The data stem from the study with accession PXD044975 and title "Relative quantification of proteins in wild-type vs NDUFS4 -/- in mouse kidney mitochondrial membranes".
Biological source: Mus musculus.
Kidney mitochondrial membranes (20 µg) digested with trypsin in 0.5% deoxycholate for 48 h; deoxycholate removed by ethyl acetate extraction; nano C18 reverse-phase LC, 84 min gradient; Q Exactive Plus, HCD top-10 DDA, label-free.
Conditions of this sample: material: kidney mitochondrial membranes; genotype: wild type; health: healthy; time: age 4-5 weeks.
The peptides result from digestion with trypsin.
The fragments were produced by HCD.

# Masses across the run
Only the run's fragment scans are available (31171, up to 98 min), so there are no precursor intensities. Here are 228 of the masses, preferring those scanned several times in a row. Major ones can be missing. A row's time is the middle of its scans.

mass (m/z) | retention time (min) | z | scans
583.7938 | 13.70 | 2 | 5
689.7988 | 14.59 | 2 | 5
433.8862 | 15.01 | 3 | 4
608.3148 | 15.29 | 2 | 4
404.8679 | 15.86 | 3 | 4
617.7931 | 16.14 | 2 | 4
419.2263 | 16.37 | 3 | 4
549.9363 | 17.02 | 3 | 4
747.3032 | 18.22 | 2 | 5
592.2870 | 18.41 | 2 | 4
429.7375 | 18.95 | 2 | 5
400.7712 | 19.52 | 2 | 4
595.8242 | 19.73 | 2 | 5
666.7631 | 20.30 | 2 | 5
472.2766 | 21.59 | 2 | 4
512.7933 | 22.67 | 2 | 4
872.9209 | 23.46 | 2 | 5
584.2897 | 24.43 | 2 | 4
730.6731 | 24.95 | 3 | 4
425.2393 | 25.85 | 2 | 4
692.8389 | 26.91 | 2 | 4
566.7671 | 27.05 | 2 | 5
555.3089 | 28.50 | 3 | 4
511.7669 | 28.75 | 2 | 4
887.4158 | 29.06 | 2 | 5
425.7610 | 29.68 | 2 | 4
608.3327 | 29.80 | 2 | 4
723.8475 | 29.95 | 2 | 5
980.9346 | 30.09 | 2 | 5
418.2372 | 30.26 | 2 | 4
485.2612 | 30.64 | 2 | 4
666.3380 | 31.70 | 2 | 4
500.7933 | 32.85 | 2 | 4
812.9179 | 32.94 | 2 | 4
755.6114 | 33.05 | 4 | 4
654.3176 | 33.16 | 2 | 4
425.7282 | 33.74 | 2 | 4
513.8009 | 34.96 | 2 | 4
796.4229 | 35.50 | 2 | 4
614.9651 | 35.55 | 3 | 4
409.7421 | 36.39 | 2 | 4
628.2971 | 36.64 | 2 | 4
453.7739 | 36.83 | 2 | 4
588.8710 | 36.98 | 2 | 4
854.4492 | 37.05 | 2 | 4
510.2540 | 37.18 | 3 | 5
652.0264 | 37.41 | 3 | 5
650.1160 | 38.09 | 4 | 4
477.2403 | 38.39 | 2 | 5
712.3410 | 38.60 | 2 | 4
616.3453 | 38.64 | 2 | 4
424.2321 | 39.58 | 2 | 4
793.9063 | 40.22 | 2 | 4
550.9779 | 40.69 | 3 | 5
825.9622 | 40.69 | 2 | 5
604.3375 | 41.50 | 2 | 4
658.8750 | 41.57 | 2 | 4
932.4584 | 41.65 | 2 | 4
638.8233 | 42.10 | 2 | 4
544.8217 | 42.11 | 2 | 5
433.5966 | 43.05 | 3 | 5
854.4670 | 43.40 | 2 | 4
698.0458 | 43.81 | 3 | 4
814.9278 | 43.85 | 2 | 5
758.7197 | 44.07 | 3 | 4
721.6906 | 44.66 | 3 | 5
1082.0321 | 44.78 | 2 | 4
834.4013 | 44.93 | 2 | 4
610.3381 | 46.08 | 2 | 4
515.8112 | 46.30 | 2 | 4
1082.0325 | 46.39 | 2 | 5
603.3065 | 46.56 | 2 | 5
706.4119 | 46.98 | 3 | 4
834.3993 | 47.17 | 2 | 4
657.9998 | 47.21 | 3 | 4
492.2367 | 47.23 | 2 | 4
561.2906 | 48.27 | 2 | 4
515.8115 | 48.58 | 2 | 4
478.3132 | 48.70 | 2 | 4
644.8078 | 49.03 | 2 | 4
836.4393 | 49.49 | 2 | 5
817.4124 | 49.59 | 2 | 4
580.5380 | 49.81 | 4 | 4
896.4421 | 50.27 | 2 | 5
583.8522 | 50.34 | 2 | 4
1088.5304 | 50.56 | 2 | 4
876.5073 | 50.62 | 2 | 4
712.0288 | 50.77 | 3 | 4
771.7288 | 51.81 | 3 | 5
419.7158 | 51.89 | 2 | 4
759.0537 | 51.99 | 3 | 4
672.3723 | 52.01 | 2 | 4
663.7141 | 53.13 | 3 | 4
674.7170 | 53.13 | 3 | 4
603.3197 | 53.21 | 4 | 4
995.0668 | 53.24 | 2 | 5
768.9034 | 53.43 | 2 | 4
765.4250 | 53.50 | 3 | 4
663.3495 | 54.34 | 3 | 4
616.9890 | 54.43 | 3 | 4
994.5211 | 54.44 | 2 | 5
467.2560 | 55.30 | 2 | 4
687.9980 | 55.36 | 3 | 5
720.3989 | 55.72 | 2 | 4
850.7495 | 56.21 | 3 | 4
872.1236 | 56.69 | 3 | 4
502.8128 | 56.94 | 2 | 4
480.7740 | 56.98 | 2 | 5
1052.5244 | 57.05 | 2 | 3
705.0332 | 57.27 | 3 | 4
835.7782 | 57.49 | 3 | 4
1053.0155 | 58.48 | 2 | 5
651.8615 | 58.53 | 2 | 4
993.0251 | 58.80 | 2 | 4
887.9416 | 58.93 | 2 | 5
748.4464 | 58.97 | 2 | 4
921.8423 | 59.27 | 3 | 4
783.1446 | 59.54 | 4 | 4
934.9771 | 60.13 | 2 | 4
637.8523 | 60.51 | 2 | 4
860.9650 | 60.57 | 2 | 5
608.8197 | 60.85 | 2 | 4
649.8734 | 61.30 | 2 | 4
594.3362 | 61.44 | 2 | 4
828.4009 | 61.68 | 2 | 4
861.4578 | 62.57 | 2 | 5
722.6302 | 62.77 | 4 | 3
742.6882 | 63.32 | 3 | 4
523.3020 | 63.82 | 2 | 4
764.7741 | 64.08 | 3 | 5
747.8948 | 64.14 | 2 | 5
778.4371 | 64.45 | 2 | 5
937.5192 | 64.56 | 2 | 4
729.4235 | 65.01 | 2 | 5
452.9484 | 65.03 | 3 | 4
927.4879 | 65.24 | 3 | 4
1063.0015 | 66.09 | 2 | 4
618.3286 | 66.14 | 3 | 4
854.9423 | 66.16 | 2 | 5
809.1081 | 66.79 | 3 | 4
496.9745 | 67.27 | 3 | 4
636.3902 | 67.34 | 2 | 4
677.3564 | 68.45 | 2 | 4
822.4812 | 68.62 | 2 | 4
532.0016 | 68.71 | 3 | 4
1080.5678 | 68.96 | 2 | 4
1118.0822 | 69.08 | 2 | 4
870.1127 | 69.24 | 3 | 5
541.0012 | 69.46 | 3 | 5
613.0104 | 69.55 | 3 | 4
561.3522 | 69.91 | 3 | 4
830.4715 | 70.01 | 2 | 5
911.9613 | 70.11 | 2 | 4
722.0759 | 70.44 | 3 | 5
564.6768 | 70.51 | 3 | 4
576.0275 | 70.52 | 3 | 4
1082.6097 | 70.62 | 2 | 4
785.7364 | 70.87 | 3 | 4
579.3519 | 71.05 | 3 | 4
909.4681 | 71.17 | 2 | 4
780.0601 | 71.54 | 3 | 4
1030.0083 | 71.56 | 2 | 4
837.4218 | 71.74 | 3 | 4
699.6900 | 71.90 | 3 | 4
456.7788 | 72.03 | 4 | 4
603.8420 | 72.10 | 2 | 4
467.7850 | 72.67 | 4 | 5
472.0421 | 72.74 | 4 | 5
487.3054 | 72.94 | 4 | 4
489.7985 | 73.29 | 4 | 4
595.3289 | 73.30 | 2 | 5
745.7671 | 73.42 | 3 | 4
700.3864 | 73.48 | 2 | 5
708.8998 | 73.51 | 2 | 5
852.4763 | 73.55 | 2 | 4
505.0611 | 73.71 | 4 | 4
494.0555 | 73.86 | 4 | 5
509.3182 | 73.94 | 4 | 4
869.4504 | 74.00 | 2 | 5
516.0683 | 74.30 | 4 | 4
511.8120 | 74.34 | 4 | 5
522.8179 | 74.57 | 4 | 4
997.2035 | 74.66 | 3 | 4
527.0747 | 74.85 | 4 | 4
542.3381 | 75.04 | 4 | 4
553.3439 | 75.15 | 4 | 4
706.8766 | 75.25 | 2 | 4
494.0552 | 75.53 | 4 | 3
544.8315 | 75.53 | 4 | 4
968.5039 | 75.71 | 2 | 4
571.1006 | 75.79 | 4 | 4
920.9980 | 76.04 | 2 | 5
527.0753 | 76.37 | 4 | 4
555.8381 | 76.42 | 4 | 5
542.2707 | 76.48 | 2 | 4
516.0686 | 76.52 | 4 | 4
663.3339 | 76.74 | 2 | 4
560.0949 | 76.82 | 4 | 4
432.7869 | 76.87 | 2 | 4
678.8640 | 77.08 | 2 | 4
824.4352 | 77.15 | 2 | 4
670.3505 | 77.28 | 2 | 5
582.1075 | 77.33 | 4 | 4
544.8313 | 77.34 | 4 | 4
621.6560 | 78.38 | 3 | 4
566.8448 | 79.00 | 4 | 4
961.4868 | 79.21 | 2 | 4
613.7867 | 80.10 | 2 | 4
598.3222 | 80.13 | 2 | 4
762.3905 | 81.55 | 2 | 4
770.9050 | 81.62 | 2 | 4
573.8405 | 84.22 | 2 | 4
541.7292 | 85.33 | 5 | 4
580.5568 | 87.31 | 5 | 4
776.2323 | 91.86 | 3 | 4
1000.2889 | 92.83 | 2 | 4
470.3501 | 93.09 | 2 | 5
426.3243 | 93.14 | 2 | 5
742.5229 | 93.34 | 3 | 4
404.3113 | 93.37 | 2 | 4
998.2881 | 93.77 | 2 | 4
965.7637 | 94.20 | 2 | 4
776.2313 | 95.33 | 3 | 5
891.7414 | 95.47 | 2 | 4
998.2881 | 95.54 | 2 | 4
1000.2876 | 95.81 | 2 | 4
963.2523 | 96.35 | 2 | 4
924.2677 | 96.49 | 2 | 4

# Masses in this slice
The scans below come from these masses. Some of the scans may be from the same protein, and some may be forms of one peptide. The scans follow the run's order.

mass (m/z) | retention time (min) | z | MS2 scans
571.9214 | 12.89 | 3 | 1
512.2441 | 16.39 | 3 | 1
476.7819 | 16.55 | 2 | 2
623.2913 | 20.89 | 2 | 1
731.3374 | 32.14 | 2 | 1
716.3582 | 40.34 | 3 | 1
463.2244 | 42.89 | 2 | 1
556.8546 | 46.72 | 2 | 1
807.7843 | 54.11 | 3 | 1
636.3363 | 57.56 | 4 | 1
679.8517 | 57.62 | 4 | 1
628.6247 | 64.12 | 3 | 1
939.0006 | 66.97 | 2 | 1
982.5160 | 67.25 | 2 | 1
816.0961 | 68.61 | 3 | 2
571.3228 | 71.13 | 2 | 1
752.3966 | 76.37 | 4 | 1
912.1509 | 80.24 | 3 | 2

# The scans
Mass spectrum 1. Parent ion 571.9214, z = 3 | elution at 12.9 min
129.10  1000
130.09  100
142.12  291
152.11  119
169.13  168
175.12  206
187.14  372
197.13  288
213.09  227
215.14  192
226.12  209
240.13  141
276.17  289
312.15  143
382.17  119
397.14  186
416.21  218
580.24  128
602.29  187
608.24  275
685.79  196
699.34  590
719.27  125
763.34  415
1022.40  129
First choice: LTEPNHGSDPGGM[+15.9949]ETR
Confidence: probable
Other candidates: none close
Annotation: 175.12 -> y1; 187.14 -> a2; 197.13 -> b2-H2O; 215.14 -> b2; 276.17 -> y2; 382.17 -> y7²⁺; 397.14 -> int(HGSD); 580.24 -> y11²⁺; 602.29 -> y6-CH4SO; 608.24 -> int(PNHGSD); 685.79 -> y13²⁺; 699.34 -> y7-CH4SO; 763.34 -> y7

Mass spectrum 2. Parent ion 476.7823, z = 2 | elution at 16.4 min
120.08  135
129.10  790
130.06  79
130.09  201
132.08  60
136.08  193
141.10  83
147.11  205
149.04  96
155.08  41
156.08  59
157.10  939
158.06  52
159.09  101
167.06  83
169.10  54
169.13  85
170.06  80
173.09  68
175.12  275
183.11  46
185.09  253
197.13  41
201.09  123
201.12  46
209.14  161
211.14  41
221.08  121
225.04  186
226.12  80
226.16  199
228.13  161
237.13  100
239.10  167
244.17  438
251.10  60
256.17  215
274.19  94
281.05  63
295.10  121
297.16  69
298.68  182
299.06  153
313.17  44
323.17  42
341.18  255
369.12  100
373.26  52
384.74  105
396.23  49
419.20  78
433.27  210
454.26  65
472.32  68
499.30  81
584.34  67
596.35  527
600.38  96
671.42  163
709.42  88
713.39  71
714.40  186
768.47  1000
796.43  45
First choice: SPPAQVVVR
Confidence: secure
Other candidates: none close
Annotation: 157.10 -> a2; 175.12 -> y1; 185.09 -> b2; 274.19 -> y2; 297.16 -> int(PAQ); 373.26 -> y3; 384.74 -> y7²⁺; 396.23 -> int(PAQV); 433.27 -> y8²⁺; 472.32 -> y4; 600.38 -> y5; 671.42 -> y6; 768.47 -> y7

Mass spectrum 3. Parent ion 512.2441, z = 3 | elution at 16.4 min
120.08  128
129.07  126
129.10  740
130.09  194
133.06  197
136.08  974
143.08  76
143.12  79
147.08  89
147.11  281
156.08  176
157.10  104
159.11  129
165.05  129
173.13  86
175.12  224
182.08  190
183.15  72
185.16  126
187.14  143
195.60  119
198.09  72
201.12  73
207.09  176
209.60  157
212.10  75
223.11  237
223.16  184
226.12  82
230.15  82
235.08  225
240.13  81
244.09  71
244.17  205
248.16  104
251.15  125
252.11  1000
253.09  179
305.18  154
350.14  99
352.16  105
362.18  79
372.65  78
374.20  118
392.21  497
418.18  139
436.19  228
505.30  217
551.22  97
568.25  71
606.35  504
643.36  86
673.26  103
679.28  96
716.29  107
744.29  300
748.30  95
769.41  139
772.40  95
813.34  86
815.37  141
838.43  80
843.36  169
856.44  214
First choice: HNPSN[+0.9840]QSYTLSGTK
Confidence: secure
Other candidates: none close
Annotation: 129.10 -> y1-H2O; 130.09 -> y1-NH3; 136.08 -> Imm-Y; 147.11 -> y1; 173.13 -> int(LS-CO); 201.12 -> int(LS); 209.60 -> b4-H2O²⁺; 212.10 -> int(NP); 230.15 -> y2-H2O; 235.08 -> b2-NH3; 244.09 -> int(N[+0.9840]Q); 248.16 -> y2; 252.11 -> b2; 305.18 -> y3; 374.20 -> y4-H2O; 392.21 -> y4; 418.18 -> b4-H2O; 436.19 -> b4; 505.30 -> y5; 551.22 -> b5; 606.35 -> y6; 679.28 -> b6; 748.30 -> b7-H2O; 769.41 -> y7; 838.43 -> y8-H2O; 856.44 -> y8

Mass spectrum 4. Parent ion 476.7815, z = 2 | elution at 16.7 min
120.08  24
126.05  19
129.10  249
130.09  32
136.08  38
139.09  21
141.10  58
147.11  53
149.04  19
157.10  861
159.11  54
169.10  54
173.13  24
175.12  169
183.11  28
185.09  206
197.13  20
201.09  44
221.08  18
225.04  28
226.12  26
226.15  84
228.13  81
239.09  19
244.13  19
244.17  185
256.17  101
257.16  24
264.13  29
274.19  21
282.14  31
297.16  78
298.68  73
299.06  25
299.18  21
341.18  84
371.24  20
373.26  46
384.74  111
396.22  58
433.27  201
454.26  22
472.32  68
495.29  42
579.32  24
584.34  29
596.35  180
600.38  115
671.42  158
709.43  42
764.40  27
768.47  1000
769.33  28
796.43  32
The same precursor as scan 2 and at about the same time. The peaks in common include that scan's y2, y3, y4, y5, y6, y7, y7²⁺ and y8²⁺.
First choice: SPPAQVVVR
Confidence: secure
Other candidates: none close
Annotation: 141.10 -> int(PA-CO); 157.10 -> a2; 169.10 -> int(PA); 175.12 -> y1; 185.09 -> b2; 228.13 -> int(QV); 257.16 -> y2-NH3; 264.13 -> b3-H2O; 274.19 -> y2; 282.14 -> b3; 297.16 -> int(PAQ); 373.26 -> y3; 384.74 -> y7²⁺; 396.22 -> int(PAQV); 433.27 -> y8²⁺; 472.32 -> y4; 495.29 -> int(PAQVV); 600.38 -> y5; 671.42 -> y6; 768.47 -> y7

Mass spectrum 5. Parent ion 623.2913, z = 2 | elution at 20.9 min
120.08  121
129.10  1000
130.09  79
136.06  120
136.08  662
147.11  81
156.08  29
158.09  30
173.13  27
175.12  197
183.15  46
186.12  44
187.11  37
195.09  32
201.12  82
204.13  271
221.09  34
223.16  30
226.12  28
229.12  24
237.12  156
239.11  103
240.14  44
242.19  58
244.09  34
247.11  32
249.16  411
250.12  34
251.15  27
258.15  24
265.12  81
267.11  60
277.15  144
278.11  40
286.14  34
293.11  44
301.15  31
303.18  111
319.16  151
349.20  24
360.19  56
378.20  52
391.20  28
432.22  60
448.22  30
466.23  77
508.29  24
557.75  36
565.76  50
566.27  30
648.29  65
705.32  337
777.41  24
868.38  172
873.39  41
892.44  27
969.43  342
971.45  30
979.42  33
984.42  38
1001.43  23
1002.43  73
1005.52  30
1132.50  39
First choice: IYTYGSEEQR
Confidence: secure
Other candidates: none close
Annotation: 136.08 -> Imm-Y; 158.09 -> y1-NH3; 175.12 -> y1; 237.12 -> int(YT-CO); 247.11 -> int(YT-H2O); 249.16 -> a2; 265.12 -> int(YT); 277.15 -> b2; 303.18 -> y2; 360.19 -> b3-H2O; 378.20 -> b3; 432.22 -> y3; 648.29 -> y5; 705.32 -> y6; 868.38 -> y7; 969.43 -> y8

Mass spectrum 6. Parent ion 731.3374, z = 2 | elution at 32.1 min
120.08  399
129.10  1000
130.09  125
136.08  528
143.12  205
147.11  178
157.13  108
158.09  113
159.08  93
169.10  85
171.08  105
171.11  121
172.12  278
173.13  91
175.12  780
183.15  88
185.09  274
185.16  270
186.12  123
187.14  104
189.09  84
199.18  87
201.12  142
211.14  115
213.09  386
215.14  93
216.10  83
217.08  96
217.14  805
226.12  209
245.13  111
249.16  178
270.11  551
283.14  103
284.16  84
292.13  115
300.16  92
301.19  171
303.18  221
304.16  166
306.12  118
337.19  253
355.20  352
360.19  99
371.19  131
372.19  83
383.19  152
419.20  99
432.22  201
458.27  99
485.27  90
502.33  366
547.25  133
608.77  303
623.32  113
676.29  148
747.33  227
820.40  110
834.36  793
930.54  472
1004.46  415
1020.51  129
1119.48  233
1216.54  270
First choice: MLPDGLSAEDEQR with an M+1 precursor
Confidence: secure
Other candidates: none close
Annotation: 158.09 -> y1-NH3; 175.12 -> y1; 217.14 -> a2; 245.13 -> b2; 270.11 -> int(PDG); 303.18 -> y2; 383.19 -> int(LPDG); 432.22 -> y3; 547.25 -> y4; 608.77 -> y11²⁺; 676.29 -> y5; 747.33 -> y6; 834.36 -> y7; 1004.46 -> y9; 1119.48 -> y10; 1216.54 -> y11

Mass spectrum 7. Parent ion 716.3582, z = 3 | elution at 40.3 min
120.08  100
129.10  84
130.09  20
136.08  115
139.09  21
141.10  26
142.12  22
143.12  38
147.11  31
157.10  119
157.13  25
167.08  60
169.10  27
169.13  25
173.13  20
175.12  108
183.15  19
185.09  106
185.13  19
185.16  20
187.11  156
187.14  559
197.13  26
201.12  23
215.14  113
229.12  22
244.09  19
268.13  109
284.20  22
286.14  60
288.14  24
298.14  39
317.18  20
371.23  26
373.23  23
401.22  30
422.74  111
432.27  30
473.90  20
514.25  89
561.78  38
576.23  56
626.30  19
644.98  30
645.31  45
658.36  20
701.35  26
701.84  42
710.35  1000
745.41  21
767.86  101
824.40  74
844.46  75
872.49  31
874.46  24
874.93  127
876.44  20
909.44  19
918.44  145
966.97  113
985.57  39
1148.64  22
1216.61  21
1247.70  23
First choice: TLPSTLDPAEYDVSPETRR
Confidence: secure
Other candidates: none close
Annotation: 136.08 -> Imm-Y; 141.10 -> int(PA-CO); 157.10 -> int(PS-CO); 167.08 -> int(PS-H2O); 169.10 -> int(PA); 175.12 -> y1; 185.09 -> int(PS); 187.11 -> int(VS); 187.14 -> a2; 197.13 -> b2-H2O; 201.12 -> int(LD-CO); 215.14 -> b2; 229.12 -> int(LD); 268.13 -> int(PST-H2O); 284.20 -> a3; 286.14 -> int(PST); 298.14 -> int(PAE); 422.74 -> y7²⁺; 432.27 -> y3; 514.25 -> int(PSTLD); 561.78 -> y9²⁺; 576.23 -> int(PAEYD); 626.30 -> y10²⁺; 644.98 -> y17³⁺; 645.31 -> y17³⁺ 13C; 658.36 -> y5; 701.35 -> y12-H2O²⁺; 701.84 -> y12-NH3²⁺; 710.35 -> y12²⁺; 767.86 -> y13²⁺; 824.40 -> y14²⁺; 844.46 -> y7; 874.93 -> y15²⁺; 909.44 -> y16-H2O²⁺; 918.44 -> y16²⁺; 966.97 -> y17²⁺

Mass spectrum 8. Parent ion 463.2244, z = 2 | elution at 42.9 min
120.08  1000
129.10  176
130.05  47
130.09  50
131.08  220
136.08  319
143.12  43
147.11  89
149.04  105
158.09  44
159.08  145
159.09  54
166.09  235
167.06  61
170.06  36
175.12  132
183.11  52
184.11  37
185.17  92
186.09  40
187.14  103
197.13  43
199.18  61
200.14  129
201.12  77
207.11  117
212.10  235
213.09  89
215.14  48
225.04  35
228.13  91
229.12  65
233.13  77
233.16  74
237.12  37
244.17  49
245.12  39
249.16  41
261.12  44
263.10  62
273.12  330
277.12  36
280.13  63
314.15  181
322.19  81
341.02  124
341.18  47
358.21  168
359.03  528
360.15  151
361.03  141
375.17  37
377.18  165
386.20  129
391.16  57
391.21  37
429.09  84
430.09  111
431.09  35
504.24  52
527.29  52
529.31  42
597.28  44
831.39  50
First choice: SANIYPNF
Confidence: secure
Other candidates: none close
Annotation: 120.08 -> Imm-F; 131.08 -> a2; 136.08 -> Imm-Y; 159.08 -> b2; 166.09 -> y1; 245.12 -> a3; 263.10 -> y2-NH3; 273.12 -> b3; 280.13 -> y2; 358.21 -> a4; 360.15 -> y3-NH3; 375.17 -> int(YPN); 377.18 -> y3; 386.20 -> b4

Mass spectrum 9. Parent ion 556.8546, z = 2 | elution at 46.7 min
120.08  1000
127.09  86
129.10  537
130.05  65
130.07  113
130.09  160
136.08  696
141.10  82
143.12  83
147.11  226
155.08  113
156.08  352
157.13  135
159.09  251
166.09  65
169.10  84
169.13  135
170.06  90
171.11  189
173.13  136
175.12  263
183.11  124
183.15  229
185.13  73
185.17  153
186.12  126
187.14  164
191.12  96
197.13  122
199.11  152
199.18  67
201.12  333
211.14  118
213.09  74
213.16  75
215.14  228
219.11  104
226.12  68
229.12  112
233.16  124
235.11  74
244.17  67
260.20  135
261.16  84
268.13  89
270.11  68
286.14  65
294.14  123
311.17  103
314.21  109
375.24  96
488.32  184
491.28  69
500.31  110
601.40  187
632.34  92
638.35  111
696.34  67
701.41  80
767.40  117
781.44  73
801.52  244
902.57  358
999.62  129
First choice: IPTSLLILSR
Confidence: secure
Other candidates: none close
Annotation: 175.12 -> y1; 183.15 -> a2; 211.14 -> b2; 375.24 -> y3; 488.32 -> y4; 500.31 -> y9²⁺; 601.40 -> y5; 801.52 -> y7; 902.57 -> y8; 999.62 -> y9

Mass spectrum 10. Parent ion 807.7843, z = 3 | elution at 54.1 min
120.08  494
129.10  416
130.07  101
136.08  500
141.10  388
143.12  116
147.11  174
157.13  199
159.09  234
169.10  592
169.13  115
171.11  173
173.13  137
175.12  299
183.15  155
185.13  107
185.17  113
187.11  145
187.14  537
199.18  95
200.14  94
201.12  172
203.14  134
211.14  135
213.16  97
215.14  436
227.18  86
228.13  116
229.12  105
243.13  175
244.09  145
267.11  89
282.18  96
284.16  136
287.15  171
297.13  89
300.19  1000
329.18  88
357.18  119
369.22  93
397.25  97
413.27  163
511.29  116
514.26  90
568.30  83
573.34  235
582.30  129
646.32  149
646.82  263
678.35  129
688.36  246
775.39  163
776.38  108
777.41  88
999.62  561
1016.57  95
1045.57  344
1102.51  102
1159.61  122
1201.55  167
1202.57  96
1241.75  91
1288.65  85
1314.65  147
First choice: QWLDLHLHHEIPTSLLILSR
Confidence: uncertain
Other candidates: none close
Annotation: 159.09 -> Imm-W; 175.12 -> y1; 287.15 -> a2; 297.13 -> b2-H2O; 582.30 -> b9-NH3²⁺; 646.32 -> b10-H2O²⁺; 646.82 -> b10-NH3²⁺; 775.39 -> b6-H2O; 776.38 -> b6-NH3; 999.62 -> y9; 1241.75 -> y11

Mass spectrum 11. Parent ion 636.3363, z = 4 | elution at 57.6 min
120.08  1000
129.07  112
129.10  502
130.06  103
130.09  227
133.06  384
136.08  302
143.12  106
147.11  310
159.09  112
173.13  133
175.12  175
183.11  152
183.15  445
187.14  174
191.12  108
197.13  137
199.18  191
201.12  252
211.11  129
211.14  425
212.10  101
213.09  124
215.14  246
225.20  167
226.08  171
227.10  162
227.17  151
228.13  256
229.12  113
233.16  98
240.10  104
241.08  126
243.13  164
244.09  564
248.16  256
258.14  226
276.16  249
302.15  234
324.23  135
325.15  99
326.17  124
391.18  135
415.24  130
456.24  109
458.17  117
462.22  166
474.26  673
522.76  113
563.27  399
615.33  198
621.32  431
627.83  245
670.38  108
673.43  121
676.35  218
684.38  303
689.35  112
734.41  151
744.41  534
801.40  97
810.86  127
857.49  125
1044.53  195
First choice: RPVFDWKDPLILEEQLTADEK
Confidence: secure
Other candidates: none close
Annotation: 120.08 -> Imm-F; 129.10 -> y1-H2O; 130.09 -> y1-NH3; 147.11 -> y1; 159.09 -> Imm-W; 258.14 -> y2-H2O; 276.16 -> y2; 324.23 -> int(PLI); 326.17 -> int(DPL); 391.18 -> y3; 456.24 -> b7-H2O²⁺; 462.22 -> y4; 522.76 -> b8²⁺; 563.27 -> y5; 615.33 -> b5; 627.83 -> b10²⁺; 676.35 -> y6; 684.38 -> b11²⁺; 801.40 -> b6; 1044.53 -> b8

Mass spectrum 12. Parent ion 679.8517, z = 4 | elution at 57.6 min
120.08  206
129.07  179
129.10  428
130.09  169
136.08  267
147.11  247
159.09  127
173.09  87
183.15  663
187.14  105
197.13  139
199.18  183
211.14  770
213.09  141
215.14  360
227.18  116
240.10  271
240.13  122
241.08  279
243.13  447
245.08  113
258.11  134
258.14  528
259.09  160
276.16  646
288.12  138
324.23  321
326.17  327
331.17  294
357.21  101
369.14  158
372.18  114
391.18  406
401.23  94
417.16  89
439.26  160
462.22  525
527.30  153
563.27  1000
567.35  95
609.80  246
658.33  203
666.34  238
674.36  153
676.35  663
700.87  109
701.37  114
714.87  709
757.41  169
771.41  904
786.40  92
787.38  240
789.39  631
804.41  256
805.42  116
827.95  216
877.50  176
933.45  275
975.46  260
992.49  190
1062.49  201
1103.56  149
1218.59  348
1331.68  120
Compared with scan 11, this peptide measures about 174.06 Da heavier. The peaks in common include that scan's y1, y2, y3, y4, y5 and y6. Moved by the same mass, divided by the ion's charge: scan 11's b5 to 789.39 (b7 here), b6 to 975.46 (b8 here), b8 to 1218.59 (b10 here), b8²⁺ to 609.80 (b10²⁺ here), b10²⁺ to 714.87 (b12²⁺ here).
First choice: SSRPVFDWKDPLILEEQLTADEK
Confidence: secure
Other candidates: none close
Annotation: 120.08 -> Imm-F; 129.10 -> y1-H2O; 130.09 -> y1-NH3; 147.11 -> y1; 159.09 -> Imm-W; 173.09 -> int(TA); 183.15 -> int(PL-CO); 187.14 -> int(LT-CO); 197.13 -> int(PV); 199.18 -> int(LI-CO); 211.14 -> int(PL); 213.09 -> int(DP); 215.14 -> int(LT); 227.18 -> int(LI); 240.10 -> int(EQ-H2O); 241.08 -> int(EE-H2O); 243.13 -> int(LE); 245.08 -> int(DE); 258.11 -> int(EQ); 258.14 -> y2-H2O; 259.09 -> int(EE); 276.16 -> y2; 288.12 -> int(TAD); 324.23 -> int(PLI); 326.17 -> int(DPL); 331.17 -> b3; 372.18 -> int(LEE); 391.18 -> y3; 417.16 -> int(TADE); 439.26 -> int(DPLI); 462.22 -> y4; 527.30 -> b5; 563.27 -> y5; 609.80 -> b10²⁺; 658.33 -> b11²⁺; 674.36 -> b6; 676.35 -> y6; 714.87 -> b12²⁺; 771.41 -> b13²⁺; 786.40 -> y7-H2O; 787.38 -> y7-NH3; 789.39 -> b7; 804.41 -> y7; 827.95 -> b14²⁺; 933.45 -> y8; 975.46 -> b8; 1062.49 -> y9; 1103.56 -> b9; 1218.59 -> b10

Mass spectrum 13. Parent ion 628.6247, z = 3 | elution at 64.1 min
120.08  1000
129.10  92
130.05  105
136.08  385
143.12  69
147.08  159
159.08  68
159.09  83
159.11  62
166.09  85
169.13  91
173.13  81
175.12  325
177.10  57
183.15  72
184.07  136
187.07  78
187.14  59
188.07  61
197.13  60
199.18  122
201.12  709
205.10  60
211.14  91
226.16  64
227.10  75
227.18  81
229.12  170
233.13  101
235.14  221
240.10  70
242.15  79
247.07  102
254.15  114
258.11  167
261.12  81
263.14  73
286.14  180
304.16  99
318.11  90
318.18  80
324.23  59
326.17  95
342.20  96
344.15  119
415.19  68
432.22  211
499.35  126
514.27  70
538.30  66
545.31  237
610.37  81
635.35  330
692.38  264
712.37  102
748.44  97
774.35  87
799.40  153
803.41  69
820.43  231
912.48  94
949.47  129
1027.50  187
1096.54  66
First choice: DGIMDAANFEQFLQER
Confidence: secure
Other candidates: none close
Annotation: 120.08 -> Imm-F; 175.12 -> y1; 258.11 -> int(DAA); 286.14 -> b3; 304.16 -> y2; 318.11 -> int(MDA); 415.19 -> y3-NH3; 432.22 -> y3; 545.31 -> y4; 692.38 -> y5; 803.41 -> y6-NH3; 820.43 -> y6; 949.47 -> y7; 1096.54 -> y8

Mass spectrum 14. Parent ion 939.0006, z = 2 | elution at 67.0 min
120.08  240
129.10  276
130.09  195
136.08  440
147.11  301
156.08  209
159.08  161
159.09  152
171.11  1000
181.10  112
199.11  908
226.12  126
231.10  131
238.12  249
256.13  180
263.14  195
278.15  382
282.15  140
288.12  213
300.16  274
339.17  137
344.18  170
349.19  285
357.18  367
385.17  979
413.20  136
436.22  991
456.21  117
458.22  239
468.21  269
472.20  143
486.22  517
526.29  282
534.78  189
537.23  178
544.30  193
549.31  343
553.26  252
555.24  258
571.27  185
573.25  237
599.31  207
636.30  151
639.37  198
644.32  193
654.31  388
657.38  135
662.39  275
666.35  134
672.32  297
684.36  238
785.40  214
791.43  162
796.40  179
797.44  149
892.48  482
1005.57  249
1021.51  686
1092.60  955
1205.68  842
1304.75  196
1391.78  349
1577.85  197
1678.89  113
First choice: TPTGESVISITELISAMK
Confidence: secure
Other candidates: none close
Annotation: 129.10 -> y1-H2O; 130.09 -> y1-NH3; 147.11 -> y1; 159.08 -> int(TG); 171.11 -> a2; 181.10 -> b2-H2O; 199.11 -> b2; 231.10 -> int(TE); 238.12 -> int(PTG-H2O); 256.13 -> int(PTG); 278.15 -> y2; 282.15 -> b3-H2O; 288.12 -> int(TGE); 300.16 -> b3; 339.17 -> b4-H2O; 344.18 -> int(ITE); 349.19 -> y3; 357.18 -> b4; 385.17 -> int(PTGE); 436.22 -> y4; 458.22 -> a5; 468.21 -> b5-H2O; 472.20 -> int(PTGES); 486.22 -> b5; 549.31 -> y5; 555.24 -> b6-H2O; 571.27 -> int(PTGESV); 573.25 -> b6; 644.32 -> a7; 654.31 -> b7-H2O; 662.39 -> y6; 672.32 -> b7; 785.40 -> b8; 791.43 -> y7; 892.48 -> y8; 1005.57 -> y9; 1092.60 -> y10; 1205.68 -> y11; 1304.75 -> y12; 1391.78 -> y13; 1577.85 -> y15; 1678.89 -> y16

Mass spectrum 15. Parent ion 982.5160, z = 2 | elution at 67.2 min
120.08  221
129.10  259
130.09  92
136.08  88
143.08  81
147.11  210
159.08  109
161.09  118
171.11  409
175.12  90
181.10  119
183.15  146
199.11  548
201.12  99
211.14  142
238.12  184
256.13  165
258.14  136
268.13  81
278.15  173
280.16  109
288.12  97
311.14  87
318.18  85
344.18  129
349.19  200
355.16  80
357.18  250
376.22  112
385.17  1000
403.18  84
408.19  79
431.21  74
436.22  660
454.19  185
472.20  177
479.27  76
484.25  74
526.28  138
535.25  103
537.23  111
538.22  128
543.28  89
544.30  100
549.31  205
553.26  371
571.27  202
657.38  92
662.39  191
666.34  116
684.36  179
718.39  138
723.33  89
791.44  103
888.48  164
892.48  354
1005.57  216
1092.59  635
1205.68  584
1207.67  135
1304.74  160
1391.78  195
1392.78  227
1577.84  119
Relative to scan 14, this peptide measures about 87.03 Da heavier. The peaks in common include that scan's y7, y8, y9, y10, y11, y12, y13 and y15.
First choice: STPTGESVISITELISAMK
Confidence: secure
Other candidates: none close
Annotation: 129.10 -> y1-H2O; 130.09 -> y1-NH3; 147.11 -> y1; 161.09 -> a2; 238.12 -> int(PTG-H2O); 256.13 -> int(PTG); 258.14 -> a3; 268.13 -> b3-H2O; 278.15 -> y2; 288.12 -> int(TGE); 344.18 -> int(ITE); 349.19 -> y3; 357.18 -> int(TPTG); 385.17 -> int(PTGE); 431.21 -> int(SITE); 436.22 -> y4; 472.20 -> int(PTGES); 549.31 -> y5; 571.27 -> int(PTGESV); 662.39 -> y6; 791.44 -> y7; 888.48 -> y17²⁺; 892.48 -> y8; 1005.57 -> y9; 1092.59 -> y10; 1205.68 -> y11; 1304.74 -> y12; 1391.78 -> y13; 1392.78 -> y13 13C; 1577.84 -> y15

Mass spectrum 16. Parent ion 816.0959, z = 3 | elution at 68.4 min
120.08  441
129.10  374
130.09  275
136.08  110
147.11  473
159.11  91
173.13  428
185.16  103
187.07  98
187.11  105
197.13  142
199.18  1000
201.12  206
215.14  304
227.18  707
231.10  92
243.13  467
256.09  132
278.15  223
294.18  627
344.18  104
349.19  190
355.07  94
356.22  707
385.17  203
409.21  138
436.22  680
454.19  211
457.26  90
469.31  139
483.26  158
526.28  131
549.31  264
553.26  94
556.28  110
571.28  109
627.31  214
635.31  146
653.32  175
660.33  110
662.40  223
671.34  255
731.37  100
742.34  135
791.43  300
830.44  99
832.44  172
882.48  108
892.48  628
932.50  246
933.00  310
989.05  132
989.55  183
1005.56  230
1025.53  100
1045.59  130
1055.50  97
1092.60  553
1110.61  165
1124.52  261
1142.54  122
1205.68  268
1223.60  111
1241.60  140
Compared with scan 15, this peptide measures about 482.25 Da heavier. Recurring here: scan 15's y4, y5, y6, y7, y8, y9, y10 and y11.
First choice: LGPSQSTPTGESVISITELISAMK
Confidence: secure
Other candidates: none close
Annotation: 129.10 -> y1-H2O; 130.09 -> y1-NH3; 147.11 -> y1; 278.15 -> y2; 344.18 -> int(ITE); 349.19 -> y3; 385.17 -> int(PTGE); 436.22 -> y4; 457.26 -> int(ITEL); 483.26 -> b5; 549.31 -> y5; 553.26 -> b6-NH3; 571.28 -> int(PTGESV); 653.32 -> b7-H2O; 662.40 -> y6; 671.34 -> b7; 791.43 -> y7; 892.48 -> y8; 1005.56 -> y9; 1055.50 -> b11; 1092.60 -> y10; 1124.52 -> b12-H2O; 1142.54 -> b12; 1205.68 -> y11; 1223.60 -> b13-H2O; 1241.60 -> b13
Likely also present: ILELLTVTRPNAVALVDAFDFK, charge 3, m/z 815.80; its peaks: 227.18 -> b2; 294.18 -> y2; 356.22 -> b3; 409.21 -> y3; 469.31 -> b4; 556.28 -> y4; 627.31 -> y5; 742.34 -> y6; 1025.53 -> y9

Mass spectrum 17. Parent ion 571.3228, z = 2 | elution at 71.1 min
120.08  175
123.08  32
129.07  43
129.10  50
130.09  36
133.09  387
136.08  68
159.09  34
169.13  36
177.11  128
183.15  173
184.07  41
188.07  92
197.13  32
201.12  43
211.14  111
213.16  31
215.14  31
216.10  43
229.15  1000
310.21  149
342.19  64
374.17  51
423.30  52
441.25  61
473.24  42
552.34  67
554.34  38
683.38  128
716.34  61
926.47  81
First choice: no peptide assigned

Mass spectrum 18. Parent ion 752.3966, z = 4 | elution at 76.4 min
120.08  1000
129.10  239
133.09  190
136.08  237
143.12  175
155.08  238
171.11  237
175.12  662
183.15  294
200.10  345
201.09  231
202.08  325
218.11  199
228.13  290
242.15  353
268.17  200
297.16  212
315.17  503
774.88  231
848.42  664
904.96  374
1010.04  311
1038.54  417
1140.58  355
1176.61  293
First choice: NSLLGAVAGFGPLIFWYYVFKTDRDR with an M+1 precursor
Confidence: probable
Other candidates: none close
Annotation: 120.08 -> Imm-F; 136.08 -> Imm-Y; 143.12 -> int(LG-CO); 155.08 -> int(GP); 171.11 -> int(LG); 175.12 -> y1; 202.08 -> b2; 228.13 -> int(GAV); 242.15 -> int(LGA); 268.17 -> int(GPL); 297.16 -> b3-H2O; 315.17 -> b3; 774.88 -> y11²⁺; 848.42 -> y12²⁺; 904.96 -> y13²⁺; 1010.04 -> y15²⁺; 1038.54 -> y16²⁺; 1140.58 -> y18²⁺

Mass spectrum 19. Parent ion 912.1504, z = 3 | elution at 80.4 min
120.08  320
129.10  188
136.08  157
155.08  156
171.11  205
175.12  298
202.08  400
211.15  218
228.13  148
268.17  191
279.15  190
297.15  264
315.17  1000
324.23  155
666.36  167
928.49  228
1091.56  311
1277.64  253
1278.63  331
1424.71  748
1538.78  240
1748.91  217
First choice: NSLLGAVAGFGPLIFWYYVFKTDR
Confidence: probable
Other candidates: none close
Annotation: 120.08 -> Imm-F; 136.08 -> Imm-Y; 155.08 -> int(GP); 171.11 -> int(LG); 175.12 -> y1; 202.08 -> b2; 211.15 -> int(PL); 228.13 -> int(GAV); 268.17 -> int(GPL); 297.15 -> b3-H2O; 315.17 -> b3; 324.23 -> int(PLI); 666.36 -> y5; 928.49 -> y7; 1091.56 -> y8; 1277.64 -> y9; 1278.63 -> y9 13C; 1424.71 -> y10

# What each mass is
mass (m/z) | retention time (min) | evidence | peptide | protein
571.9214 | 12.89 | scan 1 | LTEPNHGSDPGGM[+15.9949]ETR | Gcdh
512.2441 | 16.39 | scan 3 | HNPSN[+0.9840]QSYTLSGTK | Gcdh
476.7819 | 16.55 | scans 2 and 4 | SPPAQVVVR | Letm1
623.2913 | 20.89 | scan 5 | IYTYGSEEQR | Gcdh
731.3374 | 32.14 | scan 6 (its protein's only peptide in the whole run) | MLPDGLSAEDEQR with an M+1 precursor | Nudt8 (rests on one peptide)
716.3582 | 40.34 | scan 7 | TLPSTLDPAEYDVSPETRR | Ndufb4
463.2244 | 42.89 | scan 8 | SANIYPNF | Ndufb4
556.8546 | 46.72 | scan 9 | IPTSLLILSR | Letm1
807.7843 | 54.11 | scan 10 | QWLDLHLHHEIPTSLLILSR (uncertain) | Letm1, if the peptide is right
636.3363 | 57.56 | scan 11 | RPVFDWKDPLILEEQLTADEK | Gcdh
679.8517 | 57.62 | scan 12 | SSRPVFDWKDPLILEEQLTADEK | Gcdh
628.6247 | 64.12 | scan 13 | DGIMDAANFEQFLQER | Rpl22
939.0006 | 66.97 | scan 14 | TPTGESVISITELISAMK | Letm1
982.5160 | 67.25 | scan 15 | STPTGESVISITELISAMK | Letm1
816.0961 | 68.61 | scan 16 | LGPSQSTPTGESVISITELISAMK | Letm1
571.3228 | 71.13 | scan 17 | unknown | -
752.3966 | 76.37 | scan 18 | NSLLGAVAGFGPLIFWYYVFKTDRDR with an M+1 precursor | Ndufb4
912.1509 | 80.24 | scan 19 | NSLLGAVAGFGPLIFWYYVFKTDR | Ndufb4

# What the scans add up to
- Scans 1, 3, 5, 11 and 12: 5 peptides of Glutaryl-CoA dehydrogenase, mitochondrial (Gcdh, Q60759). These scans cover residues 43-65, 152-161, 179-194 and 197-210 of its 438 residues.
- Scans 2, 4, 9, 14, 15 and 16: 5 peptides of Mitochondrial proton/calcium exchanger protein (Letm1, Q9Z2I0). These scans cover residues 141-149, 409-418 and 634-657 of its 738 residues. Scan 10 may belong here too.
- Scans 7, 8, 18 and 19: 4 peptides of NADH dehydrogenase [ubiquinone] 1 beta subcomplex subunit 4 (Ndufb4, Q9CQC7). These scans cover residues 13-31, 73-80 and 86-111 of its 129 residues.